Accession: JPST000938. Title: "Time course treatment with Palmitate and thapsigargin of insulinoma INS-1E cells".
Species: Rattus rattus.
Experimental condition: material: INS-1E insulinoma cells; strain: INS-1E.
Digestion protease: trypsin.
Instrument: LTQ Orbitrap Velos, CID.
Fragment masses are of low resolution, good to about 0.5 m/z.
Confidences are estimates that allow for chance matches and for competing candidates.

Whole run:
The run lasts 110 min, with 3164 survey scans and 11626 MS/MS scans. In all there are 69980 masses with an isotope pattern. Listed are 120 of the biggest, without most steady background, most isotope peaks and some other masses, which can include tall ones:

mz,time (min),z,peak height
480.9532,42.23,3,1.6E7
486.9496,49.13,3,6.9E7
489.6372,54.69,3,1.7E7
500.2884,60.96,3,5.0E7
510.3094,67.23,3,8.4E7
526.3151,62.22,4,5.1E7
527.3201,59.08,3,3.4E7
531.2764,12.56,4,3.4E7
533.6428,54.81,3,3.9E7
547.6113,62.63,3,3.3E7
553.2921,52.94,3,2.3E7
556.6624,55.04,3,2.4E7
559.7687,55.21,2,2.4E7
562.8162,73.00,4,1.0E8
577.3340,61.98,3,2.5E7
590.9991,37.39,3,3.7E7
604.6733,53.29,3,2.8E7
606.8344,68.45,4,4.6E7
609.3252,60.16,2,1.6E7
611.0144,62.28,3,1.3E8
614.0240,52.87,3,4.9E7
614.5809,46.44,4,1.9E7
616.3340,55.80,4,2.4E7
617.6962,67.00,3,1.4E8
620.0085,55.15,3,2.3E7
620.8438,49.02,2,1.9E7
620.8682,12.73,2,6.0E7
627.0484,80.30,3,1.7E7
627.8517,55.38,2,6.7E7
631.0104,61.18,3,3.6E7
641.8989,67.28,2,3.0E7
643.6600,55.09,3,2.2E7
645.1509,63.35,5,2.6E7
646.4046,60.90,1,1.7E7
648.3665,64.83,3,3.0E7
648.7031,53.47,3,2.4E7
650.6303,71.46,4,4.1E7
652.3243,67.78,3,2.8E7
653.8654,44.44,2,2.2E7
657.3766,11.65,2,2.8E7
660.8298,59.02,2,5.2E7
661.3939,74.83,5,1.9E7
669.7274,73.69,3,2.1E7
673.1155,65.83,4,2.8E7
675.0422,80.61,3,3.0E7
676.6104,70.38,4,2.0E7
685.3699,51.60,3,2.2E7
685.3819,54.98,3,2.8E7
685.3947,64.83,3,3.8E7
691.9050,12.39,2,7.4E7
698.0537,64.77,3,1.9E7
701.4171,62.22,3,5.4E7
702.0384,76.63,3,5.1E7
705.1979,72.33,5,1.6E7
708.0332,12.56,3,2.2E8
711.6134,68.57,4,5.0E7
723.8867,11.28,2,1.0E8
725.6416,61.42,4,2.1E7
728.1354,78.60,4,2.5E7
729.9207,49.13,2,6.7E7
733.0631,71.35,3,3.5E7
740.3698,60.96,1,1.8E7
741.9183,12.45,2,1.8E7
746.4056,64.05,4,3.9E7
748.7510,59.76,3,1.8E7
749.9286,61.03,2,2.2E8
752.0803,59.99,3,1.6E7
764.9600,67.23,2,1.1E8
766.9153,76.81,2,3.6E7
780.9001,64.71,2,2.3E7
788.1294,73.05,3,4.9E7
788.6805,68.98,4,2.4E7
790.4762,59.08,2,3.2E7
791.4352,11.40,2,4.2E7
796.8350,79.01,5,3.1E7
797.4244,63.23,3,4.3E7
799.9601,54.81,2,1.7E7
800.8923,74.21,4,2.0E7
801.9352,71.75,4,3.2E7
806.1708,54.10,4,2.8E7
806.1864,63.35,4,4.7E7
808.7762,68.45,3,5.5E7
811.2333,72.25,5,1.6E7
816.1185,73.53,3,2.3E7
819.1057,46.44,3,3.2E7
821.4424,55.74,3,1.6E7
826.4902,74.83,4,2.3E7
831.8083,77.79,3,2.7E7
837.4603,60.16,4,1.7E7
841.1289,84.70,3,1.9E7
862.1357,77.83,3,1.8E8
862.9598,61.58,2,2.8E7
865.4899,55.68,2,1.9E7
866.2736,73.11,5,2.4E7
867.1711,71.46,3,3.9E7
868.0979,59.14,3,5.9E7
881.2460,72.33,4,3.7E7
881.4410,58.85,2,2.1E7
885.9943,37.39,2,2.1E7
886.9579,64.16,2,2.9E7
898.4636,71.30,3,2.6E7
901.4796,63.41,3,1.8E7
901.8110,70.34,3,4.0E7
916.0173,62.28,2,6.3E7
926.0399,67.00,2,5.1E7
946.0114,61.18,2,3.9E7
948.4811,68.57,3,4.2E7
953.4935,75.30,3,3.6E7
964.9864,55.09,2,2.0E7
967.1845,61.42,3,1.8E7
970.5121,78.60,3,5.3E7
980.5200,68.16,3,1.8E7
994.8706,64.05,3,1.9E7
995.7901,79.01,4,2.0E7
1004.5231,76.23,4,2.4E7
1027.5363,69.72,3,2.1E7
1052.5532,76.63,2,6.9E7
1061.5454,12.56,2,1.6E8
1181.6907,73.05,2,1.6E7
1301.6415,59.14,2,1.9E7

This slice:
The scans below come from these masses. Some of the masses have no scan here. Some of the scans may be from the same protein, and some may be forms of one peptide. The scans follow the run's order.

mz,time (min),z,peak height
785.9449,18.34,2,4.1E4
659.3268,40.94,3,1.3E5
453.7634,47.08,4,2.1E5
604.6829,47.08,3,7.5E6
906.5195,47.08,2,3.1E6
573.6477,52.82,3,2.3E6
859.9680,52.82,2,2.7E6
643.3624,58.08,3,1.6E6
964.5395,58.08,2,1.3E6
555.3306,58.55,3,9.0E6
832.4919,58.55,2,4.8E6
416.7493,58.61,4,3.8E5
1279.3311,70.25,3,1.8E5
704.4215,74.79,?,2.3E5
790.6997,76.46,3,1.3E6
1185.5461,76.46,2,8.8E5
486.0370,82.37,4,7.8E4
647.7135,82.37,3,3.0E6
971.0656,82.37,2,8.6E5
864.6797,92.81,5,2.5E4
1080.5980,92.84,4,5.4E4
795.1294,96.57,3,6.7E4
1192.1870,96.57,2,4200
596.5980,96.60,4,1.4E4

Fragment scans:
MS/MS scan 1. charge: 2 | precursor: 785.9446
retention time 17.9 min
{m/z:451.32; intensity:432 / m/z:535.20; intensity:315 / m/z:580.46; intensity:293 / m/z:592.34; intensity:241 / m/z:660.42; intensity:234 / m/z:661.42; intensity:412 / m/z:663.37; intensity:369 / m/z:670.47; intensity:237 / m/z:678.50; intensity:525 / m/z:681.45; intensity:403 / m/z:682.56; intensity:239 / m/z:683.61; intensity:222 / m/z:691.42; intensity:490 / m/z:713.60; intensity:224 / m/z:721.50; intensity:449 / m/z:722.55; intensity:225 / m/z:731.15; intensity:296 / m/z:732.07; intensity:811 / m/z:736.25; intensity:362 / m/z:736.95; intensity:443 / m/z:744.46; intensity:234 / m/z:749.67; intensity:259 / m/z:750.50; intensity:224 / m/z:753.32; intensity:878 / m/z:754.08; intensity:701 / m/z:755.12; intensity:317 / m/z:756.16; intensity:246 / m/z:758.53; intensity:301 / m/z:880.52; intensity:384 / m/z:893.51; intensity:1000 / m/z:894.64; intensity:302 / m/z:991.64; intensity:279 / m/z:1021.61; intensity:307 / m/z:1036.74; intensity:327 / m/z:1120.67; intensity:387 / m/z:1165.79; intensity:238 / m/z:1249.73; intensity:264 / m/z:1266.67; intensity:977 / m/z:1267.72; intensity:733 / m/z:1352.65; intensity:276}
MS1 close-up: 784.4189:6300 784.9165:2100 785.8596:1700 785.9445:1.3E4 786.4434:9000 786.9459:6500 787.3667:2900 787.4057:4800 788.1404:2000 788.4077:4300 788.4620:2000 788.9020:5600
Rank 1: unidentified

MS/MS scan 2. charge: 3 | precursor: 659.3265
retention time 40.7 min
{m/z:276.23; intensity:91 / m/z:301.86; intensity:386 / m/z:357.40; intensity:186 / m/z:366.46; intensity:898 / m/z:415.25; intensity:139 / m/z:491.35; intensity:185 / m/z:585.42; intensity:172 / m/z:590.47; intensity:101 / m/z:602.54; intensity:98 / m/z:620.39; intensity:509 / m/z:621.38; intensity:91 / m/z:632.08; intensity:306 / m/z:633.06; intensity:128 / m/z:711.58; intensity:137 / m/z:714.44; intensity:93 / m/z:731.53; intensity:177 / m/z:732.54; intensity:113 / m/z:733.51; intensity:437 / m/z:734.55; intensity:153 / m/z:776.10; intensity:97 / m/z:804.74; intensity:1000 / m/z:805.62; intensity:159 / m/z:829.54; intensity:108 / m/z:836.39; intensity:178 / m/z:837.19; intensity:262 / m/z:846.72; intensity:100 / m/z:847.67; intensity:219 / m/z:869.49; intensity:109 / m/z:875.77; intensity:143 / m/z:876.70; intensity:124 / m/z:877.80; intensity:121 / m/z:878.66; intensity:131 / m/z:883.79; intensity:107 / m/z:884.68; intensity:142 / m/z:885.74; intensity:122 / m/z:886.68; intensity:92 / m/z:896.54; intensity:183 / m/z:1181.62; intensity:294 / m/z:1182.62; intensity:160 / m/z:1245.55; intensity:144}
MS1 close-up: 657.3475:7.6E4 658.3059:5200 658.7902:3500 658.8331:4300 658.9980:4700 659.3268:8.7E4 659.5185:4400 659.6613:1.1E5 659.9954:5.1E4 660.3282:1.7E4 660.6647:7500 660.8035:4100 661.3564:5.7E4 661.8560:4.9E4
Rank 1: [+304.2054]-GEEIYSM[+15.9949]DEGIRTR
How sure: very high, 99%
Source protein: Importin 9 (Ipo9, D4A857, Rattus norvegicus)
Peak assignments: 276.23 is y2; 301.86 is y5^2; 366.46 is y6^2; 491.35 is b2; 585.42 is y5-NH3; 602.54 is y5; 620.39 is b3; 621.38 is b3 iso1; 714.44 is y6-NH3; 731.53 is y6; 733.51 is b4; 734.55 is b4 iso1; 896.54 is b5; 1245.55 is b8

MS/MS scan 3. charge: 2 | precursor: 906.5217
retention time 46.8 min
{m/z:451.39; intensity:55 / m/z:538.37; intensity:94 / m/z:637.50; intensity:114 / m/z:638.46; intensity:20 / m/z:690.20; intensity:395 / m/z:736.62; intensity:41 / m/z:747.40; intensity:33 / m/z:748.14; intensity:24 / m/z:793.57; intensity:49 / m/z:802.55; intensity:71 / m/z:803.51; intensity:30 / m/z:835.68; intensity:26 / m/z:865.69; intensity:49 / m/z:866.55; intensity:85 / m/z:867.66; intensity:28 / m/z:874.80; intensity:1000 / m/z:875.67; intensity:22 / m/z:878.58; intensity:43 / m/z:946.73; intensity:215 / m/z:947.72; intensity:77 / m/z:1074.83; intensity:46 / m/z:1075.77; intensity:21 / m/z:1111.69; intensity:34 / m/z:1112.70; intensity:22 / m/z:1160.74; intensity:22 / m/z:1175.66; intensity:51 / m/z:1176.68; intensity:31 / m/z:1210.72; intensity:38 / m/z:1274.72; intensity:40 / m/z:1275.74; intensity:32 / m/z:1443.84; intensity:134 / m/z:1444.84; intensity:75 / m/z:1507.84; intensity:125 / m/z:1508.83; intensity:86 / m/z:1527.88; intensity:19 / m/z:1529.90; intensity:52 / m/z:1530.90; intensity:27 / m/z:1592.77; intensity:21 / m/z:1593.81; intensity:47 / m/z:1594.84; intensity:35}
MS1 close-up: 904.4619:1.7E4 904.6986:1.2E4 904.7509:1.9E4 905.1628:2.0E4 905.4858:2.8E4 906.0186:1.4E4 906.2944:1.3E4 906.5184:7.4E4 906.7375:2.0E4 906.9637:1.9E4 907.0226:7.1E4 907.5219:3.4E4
Rank 1: [+42.0106]-M[+15.9949]EDK[+304.2054]PLVVSK[+304.2054]
How sure: very high, 99%
Source protein: RCG42703, isoform CRA_a (Psmg3, A6K1T8, Rattus norvegicus)
Peak assignments: 451.39 is y1; 538.37 is y2; 637.50 is y3; 638.46 is y3 iso1; 690.20 is y7^2; 736.62 is y4; 866.55 is b4; 867.66 is b4 iso1; 946.73 is y6; 947.72 is y6 iso1; 1175.66 is b7; 1176.68 is b7 iso1; 1274.72 is b8; 1275.74 is b8 iso1

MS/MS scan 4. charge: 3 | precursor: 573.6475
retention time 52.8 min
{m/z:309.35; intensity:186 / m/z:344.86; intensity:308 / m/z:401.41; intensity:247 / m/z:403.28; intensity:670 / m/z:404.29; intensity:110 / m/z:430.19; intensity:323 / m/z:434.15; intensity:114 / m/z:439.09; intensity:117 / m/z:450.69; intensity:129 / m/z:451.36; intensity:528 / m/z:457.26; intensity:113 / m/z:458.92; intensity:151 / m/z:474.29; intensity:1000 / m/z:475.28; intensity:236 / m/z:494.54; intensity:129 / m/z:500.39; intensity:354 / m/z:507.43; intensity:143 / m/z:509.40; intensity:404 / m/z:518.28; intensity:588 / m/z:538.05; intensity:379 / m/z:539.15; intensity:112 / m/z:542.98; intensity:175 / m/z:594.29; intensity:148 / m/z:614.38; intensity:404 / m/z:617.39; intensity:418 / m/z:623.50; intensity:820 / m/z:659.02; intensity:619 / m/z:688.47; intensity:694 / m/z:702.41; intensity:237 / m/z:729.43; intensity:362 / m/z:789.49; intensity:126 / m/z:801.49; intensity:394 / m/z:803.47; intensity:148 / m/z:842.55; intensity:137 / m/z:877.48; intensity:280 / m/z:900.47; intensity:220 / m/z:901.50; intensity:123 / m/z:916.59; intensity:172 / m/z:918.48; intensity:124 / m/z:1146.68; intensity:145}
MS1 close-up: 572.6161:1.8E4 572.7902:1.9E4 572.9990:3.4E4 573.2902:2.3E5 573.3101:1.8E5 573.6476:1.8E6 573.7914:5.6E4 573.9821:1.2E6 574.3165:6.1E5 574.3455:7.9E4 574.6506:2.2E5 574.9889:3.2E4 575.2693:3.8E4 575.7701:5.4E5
Rank 1: [+304.2054]-NVVALDTEVANNR
How sure: very high, 99%
Source protein: Low-density lipoprotein receptor (Ldlr, P35952, Rattus norvegicus)
Peak assignments: 309.35 is b3^2; 401.41 is b5^2; 403.28 is y3; 404.29 is y3 iso1; 457.26 is y4-NH3; 458.92 is b6^2; 474.29 is y4; 475.28 is y4 iso1; 500.39 is b2-H2O or b7-H2O^2; 507.43 is y9-H2O^2; 509.40 is b7^2; 518.28 is b2; 542.98 is y10-H2O^2; 614.38 is b9-H2O^2; 617.39 is b3; 623.50 is b9^2; 659.02 is b10^2; 688.47 is b4; 702.41 is y6; 801.49 is b5; 803.47 is y7; 900.47 is y8-H2O; 901.50 is y8-H2O iso1; 916.59 is b6; 918.48 is y8; 1146.68 is b8

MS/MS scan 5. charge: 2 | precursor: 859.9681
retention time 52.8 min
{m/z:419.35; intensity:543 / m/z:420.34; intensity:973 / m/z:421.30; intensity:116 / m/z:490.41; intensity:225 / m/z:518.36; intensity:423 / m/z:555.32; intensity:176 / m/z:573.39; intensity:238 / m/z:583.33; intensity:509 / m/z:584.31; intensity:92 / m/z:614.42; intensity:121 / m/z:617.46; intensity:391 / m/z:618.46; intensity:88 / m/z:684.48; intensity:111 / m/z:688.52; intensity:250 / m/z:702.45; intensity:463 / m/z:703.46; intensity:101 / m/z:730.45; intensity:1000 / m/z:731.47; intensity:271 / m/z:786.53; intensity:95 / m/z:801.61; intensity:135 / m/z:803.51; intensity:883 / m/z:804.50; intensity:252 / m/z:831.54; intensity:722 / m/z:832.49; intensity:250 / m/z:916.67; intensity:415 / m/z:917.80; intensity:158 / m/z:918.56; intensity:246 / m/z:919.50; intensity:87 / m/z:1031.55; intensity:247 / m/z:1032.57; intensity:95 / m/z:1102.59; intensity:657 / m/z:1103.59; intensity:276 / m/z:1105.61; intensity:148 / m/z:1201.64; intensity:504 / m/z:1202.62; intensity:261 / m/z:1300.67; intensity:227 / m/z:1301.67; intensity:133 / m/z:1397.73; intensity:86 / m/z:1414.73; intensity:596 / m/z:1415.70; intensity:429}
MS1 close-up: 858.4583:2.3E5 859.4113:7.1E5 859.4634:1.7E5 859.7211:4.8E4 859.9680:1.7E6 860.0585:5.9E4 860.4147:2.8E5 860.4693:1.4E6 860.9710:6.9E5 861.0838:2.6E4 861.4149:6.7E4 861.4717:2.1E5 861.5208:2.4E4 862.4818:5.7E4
The same neutral mass as scan 4, at another charge and at about the same time. The peaks in common include scan 4's b2, b3, b4, b5, b6, y6, y7 and y8.
Rank 1: [+304.2054]-NVVALDTEVANNR
How sure: very high, 99%
Source protein: Low-density lipoprotein receptor (Ldlr, P35952, Rattus norvegicus)
Peak assignments: 419.35 is b1; 490.41 is a2; 518.36 is b2; 555.32 is y5-H2O; 573.39 is y5; 617.46 is b3; 618.46 is b3 iso1; 684.48 is y6-H2O; 688.52 is b4; 702.45 is y6; 703.46 is y6 iso1; 786.53 is y7-NH3; 801.61 is b5; 803.51 is y7; 804.50 is y7 iso1; 916.67 is b6; 917.80 is b6 iso1; 918.56 is y8; 919.50 is y8 iso1; 1031.55 is y9; 1032.57 is y9 iso1; 1102.59 is y10; 1103.59 is y10 iso1; 1201.64 is y11; 1202.62 is y11 iso1; 1300.67 is y12; 1301.67 is y12 iso1

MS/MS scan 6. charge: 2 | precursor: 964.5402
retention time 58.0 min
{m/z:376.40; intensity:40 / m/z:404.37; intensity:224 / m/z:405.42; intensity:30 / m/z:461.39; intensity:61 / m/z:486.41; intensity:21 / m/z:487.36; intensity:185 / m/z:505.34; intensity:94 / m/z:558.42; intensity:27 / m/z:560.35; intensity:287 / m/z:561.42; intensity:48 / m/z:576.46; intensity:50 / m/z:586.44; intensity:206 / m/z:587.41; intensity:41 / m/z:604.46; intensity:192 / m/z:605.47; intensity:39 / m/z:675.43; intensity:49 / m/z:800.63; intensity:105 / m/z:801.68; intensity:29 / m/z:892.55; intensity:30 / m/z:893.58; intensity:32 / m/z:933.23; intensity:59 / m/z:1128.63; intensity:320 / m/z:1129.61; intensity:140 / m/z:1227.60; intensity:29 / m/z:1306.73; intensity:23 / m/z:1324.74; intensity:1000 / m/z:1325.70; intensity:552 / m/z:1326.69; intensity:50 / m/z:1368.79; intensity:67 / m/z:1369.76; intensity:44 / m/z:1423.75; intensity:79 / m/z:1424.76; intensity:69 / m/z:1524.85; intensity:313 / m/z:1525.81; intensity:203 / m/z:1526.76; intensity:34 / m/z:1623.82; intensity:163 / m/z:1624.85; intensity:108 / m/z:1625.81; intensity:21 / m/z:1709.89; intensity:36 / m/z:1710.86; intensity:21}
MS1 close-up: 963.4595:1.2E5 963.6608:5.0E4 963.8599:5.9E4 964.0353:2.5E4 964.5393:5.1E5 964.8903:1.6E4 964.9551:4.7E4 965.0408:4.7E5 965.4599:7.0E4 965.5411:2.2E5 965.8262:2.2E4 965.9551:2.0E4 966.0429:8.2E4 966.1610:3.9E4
Rank 1: [+304.2054]-VTVPVPAGVEDGQTVR
How sure: high, 90%
Source protein: DnaJ homolog subfamily A member 3, mitochondrial (Dnaja3, A6K4R9, Rattus norvegicus)
Peak assignments: 376.40 is a1; 404.37 is b1; 405.42 is b1 iso1; 486.41 is y4-NH3; 487.36 is b2-H2O; 505.34 is b2; 560.35 is y5; 561.42 is y5 iso1; 576.46 is a3; 586.44 is b3-H2O; 604.46 is b3; 605.47 is b3 iso1; 675.43 is y6; 800.63 is b5; 801.68 is b5 iso1; 1128.63 is y11; 1129.61 is y11 iso1; 1227.60 is y12; 1306.73 is y13-H2O; 1324.74 is y13; 1325.70 is y13 iso1; 1368.79 is b11; 1369.76 is b11 iso1; 1423.75 is y14; 1424.76 is y14 iso1; 1524.85 is y15; 1525.81 is y15 iso1

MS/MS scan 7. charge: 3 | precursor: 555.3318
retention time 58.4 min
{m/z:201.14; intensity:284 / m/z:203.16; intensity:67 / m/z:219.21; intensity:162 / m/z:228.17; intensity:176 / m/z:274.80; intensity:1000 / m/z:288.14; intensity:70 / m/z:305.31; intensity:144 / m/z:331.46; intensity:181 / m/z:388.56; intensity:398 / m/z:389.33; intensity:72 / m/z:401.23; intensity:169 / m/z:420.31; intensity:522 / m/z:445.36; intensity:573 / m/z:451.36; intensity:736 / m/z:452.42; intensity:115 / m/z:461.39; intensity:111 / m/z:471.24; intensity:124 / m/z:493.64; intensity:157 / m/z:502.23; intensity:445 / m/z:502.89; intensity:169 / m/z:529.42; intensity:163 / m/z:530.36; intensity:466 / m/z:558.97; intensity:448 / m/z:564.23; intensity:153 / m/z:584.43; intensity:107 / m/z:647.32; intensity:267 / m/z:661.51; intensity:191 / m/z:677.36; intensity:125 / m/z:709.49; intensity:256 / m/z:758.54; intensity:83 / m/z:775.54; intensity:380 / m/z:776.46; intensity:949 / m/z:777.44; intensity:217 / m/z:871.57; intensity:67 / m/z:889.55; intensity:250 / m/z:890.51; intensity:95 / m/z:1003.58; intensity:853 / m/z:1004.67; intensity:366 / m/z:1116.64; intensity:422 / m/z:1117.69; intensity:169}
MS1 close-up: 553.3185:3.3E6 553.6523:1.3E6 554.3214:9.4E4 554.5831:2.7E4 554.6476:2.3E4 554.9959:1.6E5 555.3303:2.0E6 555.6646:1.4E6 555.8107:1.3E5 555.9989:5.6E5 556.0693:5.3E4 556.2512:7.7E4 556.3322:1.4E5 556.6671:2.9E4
Rank 1: [+304.2054]-DINELNLPK[+304.2054]
How sure: very high, 99%
Source protein: Charged multivesicular body protein 2A (Ube2m, A0A8I5ZYZ8, Rattus norvegicus)
Peak assignments: 274.80 is y2^2; 331.46 is y3^2; 388.56 is y4^2 or b4^2; 420.31 is b1; 451.36 is y1; 452.42 is y1 iso1; 502.23 is b6^2; 530.36 is y2-H2O; 558.97 is b7^2; 647.32 is b3; 661.51 is y3; 758.54 is y4-NH3 or b4-H2O; 775.54 is y4; 776.46 is b4; 777.44 is b4 iso1; 889.55 is b5; 890.51 is b5 iso1; 1003.58 is b6; 1004.67 is b6 iso1; 1116.64 is b7; 1117.69 is b7 iso1

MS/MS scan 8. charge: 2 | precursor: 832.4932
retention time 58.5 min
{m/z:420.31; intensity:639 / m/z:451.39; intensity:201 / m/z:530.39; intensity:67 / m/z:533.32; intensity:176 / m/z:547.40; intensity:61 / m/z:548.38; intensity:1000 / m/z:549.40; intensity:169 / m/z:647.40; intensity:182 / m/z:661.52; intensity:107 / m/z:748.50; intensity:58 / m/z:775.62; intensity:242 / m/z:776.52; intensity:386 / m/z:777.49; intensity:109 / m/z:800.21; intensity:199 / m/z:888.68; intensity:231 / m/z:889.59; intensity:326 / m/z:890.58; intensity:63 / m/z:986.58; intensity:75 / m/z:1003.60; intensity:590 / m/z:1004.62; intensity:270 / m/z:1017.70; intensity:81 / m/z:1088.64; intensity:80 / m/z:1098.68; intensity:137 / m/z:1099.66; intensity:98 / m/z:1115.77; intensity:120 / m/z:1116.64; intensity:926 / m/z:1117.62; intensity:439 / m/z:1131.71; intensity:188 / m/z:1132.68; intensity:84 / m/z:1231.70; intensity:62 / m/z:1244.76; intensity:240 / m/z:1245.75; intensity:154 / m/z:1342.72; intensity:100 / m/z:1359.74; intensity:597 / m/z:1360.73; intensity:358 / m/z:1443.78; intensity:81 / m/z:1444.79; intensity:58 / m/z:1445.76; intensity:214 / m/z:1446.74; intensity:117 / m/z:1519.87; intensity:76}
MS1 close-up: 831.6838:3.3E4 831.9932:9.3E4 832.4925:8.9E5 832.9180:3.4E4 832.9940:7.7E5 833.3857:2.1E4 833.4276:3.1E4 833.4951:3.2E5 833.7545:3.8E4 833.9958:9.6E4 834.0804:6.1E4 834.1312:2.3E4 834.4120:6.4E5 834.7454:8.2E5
The same neutral mass as scan 7, at another charge and at about the same time. The peaks in common include that scan's b3, b4, b5, b6, b7, y1, y3 and y4.
Rank 1: [+304.2054]-DINELNLPK[+304.2054]
How sure: very high, 99%
Source protein: Charged multivesicular body protein 2A (Ube2m, A0A8I5ZYZ8, Rattus norvegicus)
Peak assignments: 420.31 is b1; 451.39 is y1; 530.39 is y2-H2O; 533.32 is b2; 548.38 is y2; 549.40 is y2 iso1; 647.40 is b3; 661.52 is y3; 748.50 is a4; 775.62 is y4; 776.52 is b4; 777.49 is b4 iso1; 888.68 is y5; 889.59 is b5; 890.58 is b5 iso1; 986.58 is b6-NH3; 1003.60 is b6; 1004.62 is b6 iso1; 1017.70 is y6; 1088.64 is a7; 1098.68 is b7-H2O; 1116.64 is b7; 1117.62 is b7 iso1; 1131.71 is y7; 1132.68 is y7 iso1; 1244.76 is y8; 1245.75 is y8 iso1

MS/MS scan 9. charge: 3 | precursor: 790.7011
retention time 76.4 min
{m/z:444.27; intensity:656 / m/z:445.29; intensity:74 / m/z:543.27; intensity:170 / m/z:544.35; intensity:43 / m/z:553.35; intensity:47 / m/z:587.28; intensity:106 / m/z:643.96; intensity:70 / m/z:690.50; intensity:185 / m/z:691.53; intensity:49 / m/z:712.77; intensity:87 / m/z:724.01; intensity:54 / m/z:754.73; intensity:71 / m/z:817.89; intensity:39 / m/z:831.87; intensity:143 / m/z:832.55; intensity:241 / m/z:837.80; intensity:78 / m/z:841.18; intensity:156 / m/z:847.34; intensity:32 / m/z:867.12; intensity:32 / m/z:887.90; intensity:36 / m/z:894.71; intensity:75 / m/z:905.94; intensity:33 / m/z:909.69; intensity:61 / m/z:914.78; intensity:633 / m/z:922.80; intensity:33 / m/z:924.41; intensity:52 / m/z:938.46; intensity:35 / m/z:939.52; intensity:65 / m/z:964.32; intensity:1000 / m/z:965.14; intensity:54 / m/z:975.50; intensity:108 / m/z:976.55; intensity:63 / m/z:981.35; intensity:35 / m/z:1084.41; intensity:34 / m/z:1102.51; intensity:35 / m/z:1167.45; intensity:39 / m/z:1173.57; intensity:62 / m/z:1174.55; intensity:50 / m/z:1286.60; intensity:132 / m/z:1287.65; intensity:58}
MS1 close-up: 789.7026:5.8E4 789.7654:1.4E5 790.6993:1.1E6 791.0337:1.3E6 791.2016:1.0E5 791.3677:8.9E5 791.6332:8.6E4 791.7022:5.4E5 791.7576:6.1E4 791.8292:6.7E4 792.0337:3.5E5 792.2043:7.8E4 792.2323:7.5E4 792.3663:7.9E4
Rank 1: [+304.2054]-TM[+15.9949]PC[+57.0215]EYALC[+57.0215]SFFVPGDR
How sure: very high, 99%
Source protein: WD repeat-containing protein 3 (Wdr3, A6K3F8, Rattus norvegicus)
Peak assignments: 444.27 is y4; 445.29 is y4 iso1; 543.27 is y5; 544.35 is y5 iso1; 553.35 is b2; 587.28 is b7^2; 643.96 is b8^2; 690.50 is y6; 691.53 is y6 iso1; 724.01 is b9^2; 831.87 is b11-H2O^2; 841.18 is b11^2; 909.69 is y15^2; 914.78 is b12^2; 924.41 is y8; 939.52 is b5; 964.32 is b13^2; 1102.51 is b6; 1173.57 is b7; 1174.55 is b7 iso1; 1286.60 is b8; 1287.65 is b8 iso1

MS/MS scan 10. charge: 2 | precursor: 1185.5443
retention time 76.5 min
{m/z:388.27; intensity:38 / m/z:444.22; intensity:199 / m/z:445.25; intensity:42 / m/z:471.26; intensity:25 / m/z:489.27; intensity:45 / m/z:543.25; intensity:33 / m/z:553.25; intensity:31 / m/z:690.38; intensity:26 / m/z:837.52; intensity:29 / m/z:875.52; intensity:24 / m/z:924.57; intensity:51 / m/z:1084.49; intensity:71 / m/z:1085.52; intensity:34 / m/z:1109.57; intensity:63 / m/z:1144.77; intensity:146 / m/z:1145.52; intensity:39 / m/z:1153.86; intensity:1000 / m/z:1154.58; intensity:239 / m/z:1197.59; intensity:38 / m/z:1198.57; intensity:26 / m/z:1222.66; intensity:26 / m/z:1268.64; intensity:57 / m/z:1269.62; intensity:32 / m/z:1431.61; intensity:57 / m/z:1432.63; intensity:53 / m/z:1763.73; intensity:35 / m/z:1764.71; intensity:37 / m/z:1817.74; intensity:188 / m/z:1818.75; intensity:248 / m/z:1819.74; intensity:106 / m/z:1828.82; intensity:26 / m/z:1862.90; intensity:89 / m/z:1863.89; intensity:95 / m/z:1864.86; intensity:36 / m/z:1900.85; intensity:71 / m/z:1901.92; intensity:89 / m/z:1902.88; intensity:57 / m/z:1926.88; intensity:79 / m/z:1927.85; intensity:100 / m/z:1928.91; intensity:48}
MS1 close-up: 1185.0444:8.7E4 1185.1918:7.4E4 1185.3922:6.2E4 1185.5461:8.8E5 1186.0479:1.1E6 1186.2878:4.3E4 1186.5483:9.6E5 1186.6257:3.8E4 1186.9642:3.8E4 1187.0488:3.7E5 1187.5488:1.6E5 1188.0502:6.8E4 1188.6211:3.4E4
Same neutral mass as scan 9, at another charge and at about the same time. Shared peaks include scan 9's b2, y4, y5, y6 and y8.
Rank 1: [+304.2054]-TM[+15.9949]PC[+57.0215]EYALC[+57.0215]SFFVPGDR
How sure: very high, 99%
Source protein: WD repeat-containing protein 3 (Wdr3, A6K3F8, Rattus norvegicus)
Peak assignments: 444.22 is y4; 445.25 is y4 iso1; 543.25 is y5; 553.25 is b2; 690.38 is y6; 837.52 is y7; 924.57 is y8; 1197.59 is y10; 1198.57 is y10 iso1; 1431.61 is y12; 1432.63 is y12 iso1; 1817.74 is y15; 1818.75 is y15 iso1; 1926.88 is b13; 1927.85 is b13 iso1

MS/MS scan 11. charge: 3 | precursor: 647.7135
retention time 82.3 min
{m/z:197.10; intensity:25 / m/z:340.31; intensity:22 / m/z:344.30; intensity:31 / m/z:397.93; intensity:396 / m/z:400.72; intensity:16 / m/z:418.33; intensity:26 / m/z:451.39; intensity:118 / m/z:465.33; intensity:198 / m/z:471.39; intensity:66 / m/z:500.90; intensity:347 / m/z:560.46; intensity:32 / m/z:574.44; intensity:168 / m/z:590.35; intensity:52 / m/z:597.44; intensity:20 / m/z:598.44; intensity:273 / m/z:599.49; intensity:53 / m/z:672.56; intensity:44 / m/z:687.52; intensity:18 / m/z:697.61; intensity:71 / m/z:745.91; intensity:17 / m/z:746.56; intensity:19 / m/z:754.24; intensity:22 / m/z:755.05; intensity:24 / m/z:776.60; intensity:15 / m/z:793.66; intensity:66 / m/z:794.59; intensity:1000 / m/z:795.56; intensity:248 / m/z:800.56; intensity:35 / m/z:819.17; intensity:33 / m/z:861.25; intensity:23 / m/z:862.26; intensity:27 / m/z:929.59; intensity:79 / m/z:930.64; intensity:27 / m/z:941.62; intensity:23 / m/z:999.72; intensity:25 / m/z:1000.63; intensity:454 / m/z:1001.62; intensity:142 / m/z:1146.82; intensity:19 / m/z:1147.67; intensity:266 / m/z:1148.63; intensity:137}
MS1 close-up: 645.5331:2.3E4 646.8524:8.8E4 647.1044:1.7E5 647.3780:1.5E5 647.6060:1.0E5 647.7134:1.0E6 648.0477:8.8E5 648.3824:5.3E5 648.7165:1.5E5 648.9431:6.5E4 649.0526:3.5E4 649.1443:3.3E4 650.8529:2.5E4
Rank 1: [+304.2054]-LGDPLEAFPVFK[+304.2054]
How sure: very high, 99%
Source protein: N-alpha-acetyltransferase 40 (Naa40, D3ZZQ5, Rattus norvegicus)
Peak assignments: 344.30 is b4^2; 397.93 is y4^2; 418.33 is b1; 451.39 is y1; 465.33 is b6^2; 471.39 is y5^2; 500.90 is b7^2; 574.44 is b8^2; 590.35 is b3; 598.44 is y2; 599.49 is y2 iso1; 672.56 is b10^2; 687.52 is b4; 697.61 is y3; 776.60 is y4-H2O; 794.59 is y4; 795.56 is y4 iso1; 800.56 is b5; 929.59 is b6; 930.64 is b6 iso1; 941.62 is y5; 1000.63 is b7; 1001.62 is b7 iso1; 1147.67 is b8; 1148.63 is b8 iso1

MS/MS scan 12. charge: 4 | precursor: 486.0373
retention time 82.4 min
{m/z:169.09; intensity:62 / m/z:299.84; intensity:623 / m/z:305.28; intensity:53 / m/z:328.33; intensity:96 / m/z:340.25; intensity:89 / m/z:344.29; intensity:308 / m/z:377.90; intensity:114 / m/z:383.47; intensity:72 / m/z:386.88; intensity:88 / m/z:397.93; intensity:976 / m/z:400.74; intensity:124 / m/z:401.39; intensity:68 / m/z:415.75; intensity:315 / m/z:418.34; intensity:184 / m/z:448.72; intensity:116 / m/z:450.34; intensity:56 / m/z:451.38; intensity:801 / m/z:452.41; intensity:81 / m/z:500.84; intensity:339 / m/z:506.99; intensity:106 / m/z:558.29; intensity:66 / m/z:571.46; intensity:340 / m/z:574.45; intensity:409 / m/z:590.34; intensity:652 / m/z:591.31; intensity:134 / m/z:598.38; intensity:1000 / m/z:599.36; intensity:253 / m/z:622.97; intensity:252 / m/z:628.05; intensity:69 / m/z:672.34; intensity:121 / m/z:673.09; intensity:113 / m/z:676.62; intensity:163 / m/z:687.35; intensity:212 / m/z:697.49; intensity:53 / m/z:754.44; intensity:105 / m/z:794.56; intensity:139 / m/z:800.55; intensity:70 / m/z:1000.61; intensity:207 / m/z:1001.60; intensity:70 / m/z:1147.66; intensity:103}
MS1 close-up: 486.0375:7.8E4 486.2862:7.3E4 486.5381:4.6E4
The same neutral mass as scan 11, in a different charge state and at about the same time. Recurring here: that scan's b8, b8^2, b10^2, y1, y2, y3, y4 and y4^2.
Rank 1: [+304.2054]-LGDPLEAFPVFK[+304.2054]
How sure: very high, 99%
Source protein: N-alpha-acetyltransferase 40 (Naa40, D3ZZQ5, Rattus norvegicus)
Peak assignments: 299.84 is y2^2; 344.29 is b4^2; 397.93 is y4^2; 400.74 is b5^2; 418.34 is b1; 451.38 is y1; 452.41 is y1 iso1; 500.84 is b7^2; 506.99 is y6^2; 571.46 is y7^2; 574.45 is b8^2; 590.34 is b3; 591.31 is b3 iso1; 598.38 is y2; 599.36 is y2 iso1; 622.97 is b9^2; 628.05 is y8^2; 672.34 is b10^2; 676.62 is y9^2; 687.35 is b4; 697.49 is y3; 794.56 is y4; 800.55 is b5; 1000.61 is b7; 1001.60 is b7 iso1; 1147.66 is b8

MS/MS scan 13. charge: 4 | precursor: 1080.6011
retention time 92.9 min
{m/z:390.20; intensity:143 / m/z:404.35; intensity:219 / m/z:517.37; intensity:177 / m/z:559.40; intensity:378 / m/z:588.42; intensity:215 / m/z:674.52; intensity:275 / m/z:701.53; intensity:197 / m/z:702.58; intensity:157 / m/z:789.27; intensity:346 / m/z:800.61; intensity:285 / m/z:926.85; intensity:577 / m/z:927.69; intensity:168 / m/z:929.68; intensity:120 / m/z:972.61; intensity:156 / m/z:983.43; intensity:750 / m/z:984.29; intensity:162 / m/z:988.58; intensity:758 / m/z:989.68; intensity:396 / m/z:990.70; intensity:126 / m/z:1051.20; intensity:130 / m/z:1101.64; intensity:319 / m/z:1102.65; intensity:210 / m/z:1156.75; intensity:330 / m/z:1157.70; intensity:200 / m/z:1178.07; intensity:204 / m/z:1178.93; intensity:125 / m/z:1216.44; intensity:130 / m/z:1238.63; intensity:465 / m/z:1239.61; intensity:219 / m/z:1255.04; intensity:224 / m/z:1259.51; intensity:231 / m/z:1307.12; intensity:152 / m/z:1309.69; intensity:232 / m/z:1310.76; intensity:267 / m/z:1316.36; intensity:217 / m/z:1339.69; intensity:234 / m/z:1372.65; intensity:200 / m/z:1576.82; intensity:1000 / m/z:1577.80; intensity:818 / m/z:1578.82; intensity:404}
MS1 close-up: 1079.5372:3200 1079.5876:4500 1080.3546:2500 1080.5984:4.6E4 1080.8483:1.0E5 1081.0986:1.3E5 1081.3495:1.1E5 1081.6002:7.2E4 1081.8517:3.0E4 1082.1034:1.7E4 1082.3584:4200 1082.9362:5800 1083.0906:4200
Rank 1: [+304.2054]-VLALVQEVPRNDVNIYPEYILPGIAHLAQDDATIVR
How sure: very high, 99%
Source protein: Phosphoinositide 3-kinase regulatory subunit 4 (Pik3r4, P0C0R5, Rattus norvegicus)
Peak assignments: 404.35 is b1; 517.37 is b2; 559.40 is y5; 588.42 is b3; 674.52 is y6; 701.53 is b4; 789.27 is y7 or y15^2; 800.61 is b5; 926.85 is b14^2; 983.43 is y18^2 or b15^2; 988.58 is y9; 989.68 is y9 iso1; 1101.64 is y10; 1102.65 is y10 iso1; 1156.75 is b8; 1157.70 is b8 iso1; 1238.63 is y11; 1239.61 is y11 iso1; 1259.51 is b19^2; 1309.69 is y12; 1372.65 is b21^2; 1576.82 is y15; 1577.80 is y15 iso1

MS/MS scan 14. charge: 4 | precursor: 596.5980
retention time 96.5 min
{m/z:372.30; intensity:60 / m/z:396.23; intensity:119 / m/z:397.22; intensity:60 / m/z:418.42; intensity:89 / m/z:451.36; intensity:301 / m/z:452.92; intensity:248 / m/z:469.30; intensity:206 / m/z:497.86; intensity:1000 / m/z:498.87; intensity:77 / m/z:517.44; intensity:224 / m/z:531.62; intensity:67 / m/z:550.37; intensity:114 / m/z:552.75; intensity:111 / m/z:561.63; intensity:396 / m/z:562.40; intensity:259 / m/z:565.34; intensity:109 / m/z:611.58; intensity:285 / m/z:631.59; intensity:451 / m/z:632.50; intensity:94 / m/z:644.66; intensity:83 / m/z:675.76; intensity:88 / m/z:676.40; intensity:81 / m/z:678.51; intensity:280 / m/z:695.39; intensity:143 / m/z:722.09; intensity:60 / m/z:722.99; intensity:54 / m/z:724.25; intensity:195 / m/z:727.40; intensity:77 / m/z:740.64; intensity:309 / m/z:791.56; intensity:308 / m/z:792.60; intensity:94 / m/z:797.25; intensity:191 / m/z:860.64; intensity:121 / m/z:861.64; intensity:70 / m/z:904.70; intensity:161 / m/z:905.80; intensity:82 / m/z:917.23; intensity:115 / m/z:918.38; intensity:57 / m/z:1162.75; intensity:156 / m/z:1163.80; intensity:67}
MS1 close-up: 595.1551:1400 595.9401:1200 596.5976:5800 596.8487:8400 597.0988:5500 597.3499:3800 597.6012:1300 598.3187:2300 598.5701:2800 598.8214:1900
Rank 1: [+304.2054]-IFILLEEVQGPLEM[+15.9949]K[+304.2054]
How sure: very high, 99%
Source protein: Integrator complex subunit 6 like (Ints6l, M0RC48, Rattus norvegicus)
Peak assignments: 418.42 is b1; 451.36 is y1; 452.92 is b5^2; 469.30 is y5^2; 497.86 is y6^2; 517.44 is b6^2; 561.63 is y7^2; 565.34 is b2; 611.58 is y8^2; 631.59 is b8^2; 675.76 is y9^2; 678.51 is b3; 695.39 is b9^2; 724.25 is b10^2; 727.40 is y3; 740.64 is y10^2; 791.56 is b4; 792.60 is b4 iso1; 797.25 is y11^2; 904.70 is b5; 905.80 is b5 iso1; 1162.75 is b7; 1163.80 is b7 iso1

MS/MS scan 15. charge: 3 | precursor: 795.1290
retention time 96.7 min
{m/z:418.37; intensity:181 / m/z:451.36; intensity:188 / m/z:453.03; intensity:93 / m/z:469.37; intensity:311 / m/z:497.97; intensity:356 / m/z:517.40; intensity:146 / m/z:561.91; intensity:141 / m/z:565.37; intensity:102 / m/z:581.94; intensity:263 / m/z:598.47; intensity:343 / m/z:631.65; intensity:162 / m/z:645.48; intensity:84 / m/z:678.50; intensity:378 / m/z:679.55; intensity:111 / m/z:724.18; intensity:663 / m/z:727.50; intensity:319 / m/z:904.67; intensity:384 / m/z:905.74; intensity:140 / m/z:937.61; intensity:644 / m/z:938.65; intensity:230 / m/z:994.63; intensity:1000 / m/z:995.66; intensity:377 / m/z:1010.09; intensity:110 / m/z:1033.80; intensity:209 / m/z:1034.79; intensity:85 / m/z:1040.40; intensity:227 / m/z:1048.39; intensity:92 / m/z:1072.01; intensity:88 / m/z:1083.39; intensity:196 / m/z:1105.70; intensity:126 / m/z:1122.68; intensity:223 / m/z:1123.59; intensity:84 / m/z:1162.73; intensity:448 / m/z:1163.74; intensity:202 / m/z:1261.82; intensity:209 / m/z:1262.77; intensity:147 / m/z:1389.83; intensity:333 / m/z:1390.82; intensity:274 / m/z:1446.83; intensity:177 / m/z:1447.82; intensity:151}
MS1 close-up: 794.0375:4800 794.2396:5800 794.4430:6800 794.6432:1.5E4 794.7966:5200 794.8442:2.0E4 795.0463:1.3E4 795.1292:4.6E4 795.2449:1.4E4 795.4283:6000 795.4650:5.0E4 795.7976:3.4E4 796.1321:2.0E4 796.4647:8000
The same neutral mass as scan 14, at another charge and at about the same time. The peaks in common include that scan's b7, b8^2, b10^2, y1, y3, y5^2, y6^2 and y7^2.
Rank 1: [+304.2054]-IFILLEEVQGPLEM[+15.9949]K[+304.2054]
How sure: very high, 99%
Source protein: Integrator complex subunit 6 like (Ints6l, M0RC48, Rattus norvegicus)
Peak assignments: 418.37 is b1; 451.36 is y1; 453.03 is b5^2; 469.37 is y5^2; 497.97 is y6^2; 517.40 is b6^2; 561.91 is y7^2; 565.37 is b2; 581.94 is b7^2; 598.47 is y2; 631.65 is b8^2; 678.50 is b3; 679.55 is b3 iso1; 724.18 is b10^2; 727.50 is y3; 904.67 is b5; 905.74 is b5 iso1; 937.61 is y5; 938.65 is y5 iso1; 994.63 is y6; 995.66 is y6 iso1; 1033.80 is b6; 1034.79 is b6 iso1; 1122.68 is y7; 1123.59 is y7 iso1; 1162.73 is b7; 1163.74 is b7 iso1; 1261.82 is b8; 1262.77 is b8 iso1; 1389.83 is b9; 1390.82 is b9 iso1; 1446.83 is b10; 1447.82 is b10 iso1

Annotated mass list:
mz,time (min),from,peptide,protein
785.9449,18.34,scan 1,unknown,-
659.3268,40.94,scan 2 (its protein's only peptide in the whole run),[+304.2054]-GEEIYSM[+15.9949]DEGIRTR,Ipo9 (rests on one peptide)
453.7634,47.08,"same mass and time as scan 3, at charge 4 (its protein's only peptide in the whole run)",[+42.0106]-M[+15.9949]EDK[+304.2054]PLVVSK[+304.2054],Psmg3 (rests on one peptide)
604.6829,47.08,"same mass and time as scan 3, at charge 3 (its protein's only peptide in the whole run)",[+42.0106]-M[+15.9949]EDK[+304.2054]PLVVSK[+304.2054],Psmg3 (rests on one peptide)
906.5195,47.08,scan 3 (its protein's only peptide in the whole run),[+42.0106]-M[+15.9949]EDK[+304.2054]PLVVSK[+304.2054],Psmg3 (rests on one peptide)
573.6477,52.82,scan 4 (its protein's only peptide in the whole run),[+304.2054]-NVVALDTEVANNR,Ldlr (rests on one peptide)
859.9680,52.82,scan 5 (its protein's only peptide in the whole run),[+304.2054]-NVVALDTEVANNR,Ldlr (rests on one peptide)
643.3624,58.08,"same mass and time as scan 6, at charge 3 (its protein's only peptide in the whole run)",[+304.2054]-VTVPVPAGVEDGQTVR,Dnaja3 (rests on one peptide)
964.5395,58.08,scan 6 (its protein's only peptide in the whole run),[+304.2054]-VTVPVPAGVEDGQTVR,Dnaja3 (rests on one peptide)
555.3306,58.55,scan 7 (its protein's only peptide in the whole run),[+304.2054]-DINELNLPK[+304.2054],Ube2m (rests on one peptide)
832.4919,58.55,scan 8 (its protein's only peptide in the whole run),[+304.2054]-DINELNLPK[+304.2054],Ube2m (rests on one peptide)
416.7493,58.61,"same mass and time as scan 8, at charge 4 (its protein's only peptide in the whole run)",[+304.2054]-DINELNLPK[+304.2054],Ube2m (rests on one peptide)
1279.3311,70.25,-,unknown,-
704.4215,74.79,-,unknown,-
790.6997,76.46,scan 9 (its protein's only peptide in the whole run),[+304.2054]-TM[+15.9949]PC[+57.0215]EYALC[+57.0215]SFFVPGDR,Wdr3 (rests on one peptide)
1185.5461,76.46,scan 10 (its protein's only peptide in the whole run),[+304.2054]-TM[+15.9949]PC[+57.0215]EYALC[+57.0215]SFFVPGDR,Wdr3 (rests on one peptide)
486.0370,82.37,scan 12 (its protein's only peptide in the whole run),[+304.2054]-LGDPLEAFPVFK[+304.2054],Naa40 (rests on one peptide)
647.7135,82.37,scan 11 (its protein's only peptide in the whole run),[+304.2054]-LGDPLEAFPVFK[+304.2054],Naa40 (rests on one peptide)
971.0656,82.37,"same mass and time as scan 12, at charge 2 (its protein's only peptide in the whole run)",[+304.2054]-LGDPLEAFPVFK[+304.2054],Naa40 (rests on one peptide)
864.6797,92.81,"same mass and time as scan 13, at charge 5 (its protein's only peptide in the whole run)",[+304.2054]-VLALVQEVPRNDVNIYPEYILPGIAHLAQDDATIVR,Pik3r4 (rests on one peptide)
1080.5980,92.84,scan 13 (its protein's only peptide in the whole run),[+304.2054]-VLALVQEVPRNDVNIYPEYILPGIAHLAQDDATIVR,Pik3r4 (rests on one peptide)
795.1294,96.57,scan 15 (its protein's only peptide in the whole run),[+304.2054]-IFILLEEVQGPLEM[+15.9949]K[+304.2054],Ints6l (rests on one peptide)
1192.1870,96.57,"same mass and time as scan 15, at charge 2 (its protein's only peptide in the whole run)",[+304.2054]-IFILLEEVQGPLEM[+15.9949]K[+304.2054],Ints6l (rests on one peptide)
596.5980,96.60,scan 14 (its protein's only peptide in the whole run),[+304.2054]-IFILLEEVQGPLEM[+15.9949]K[+304.2054],Ints6l (rests on one peptide)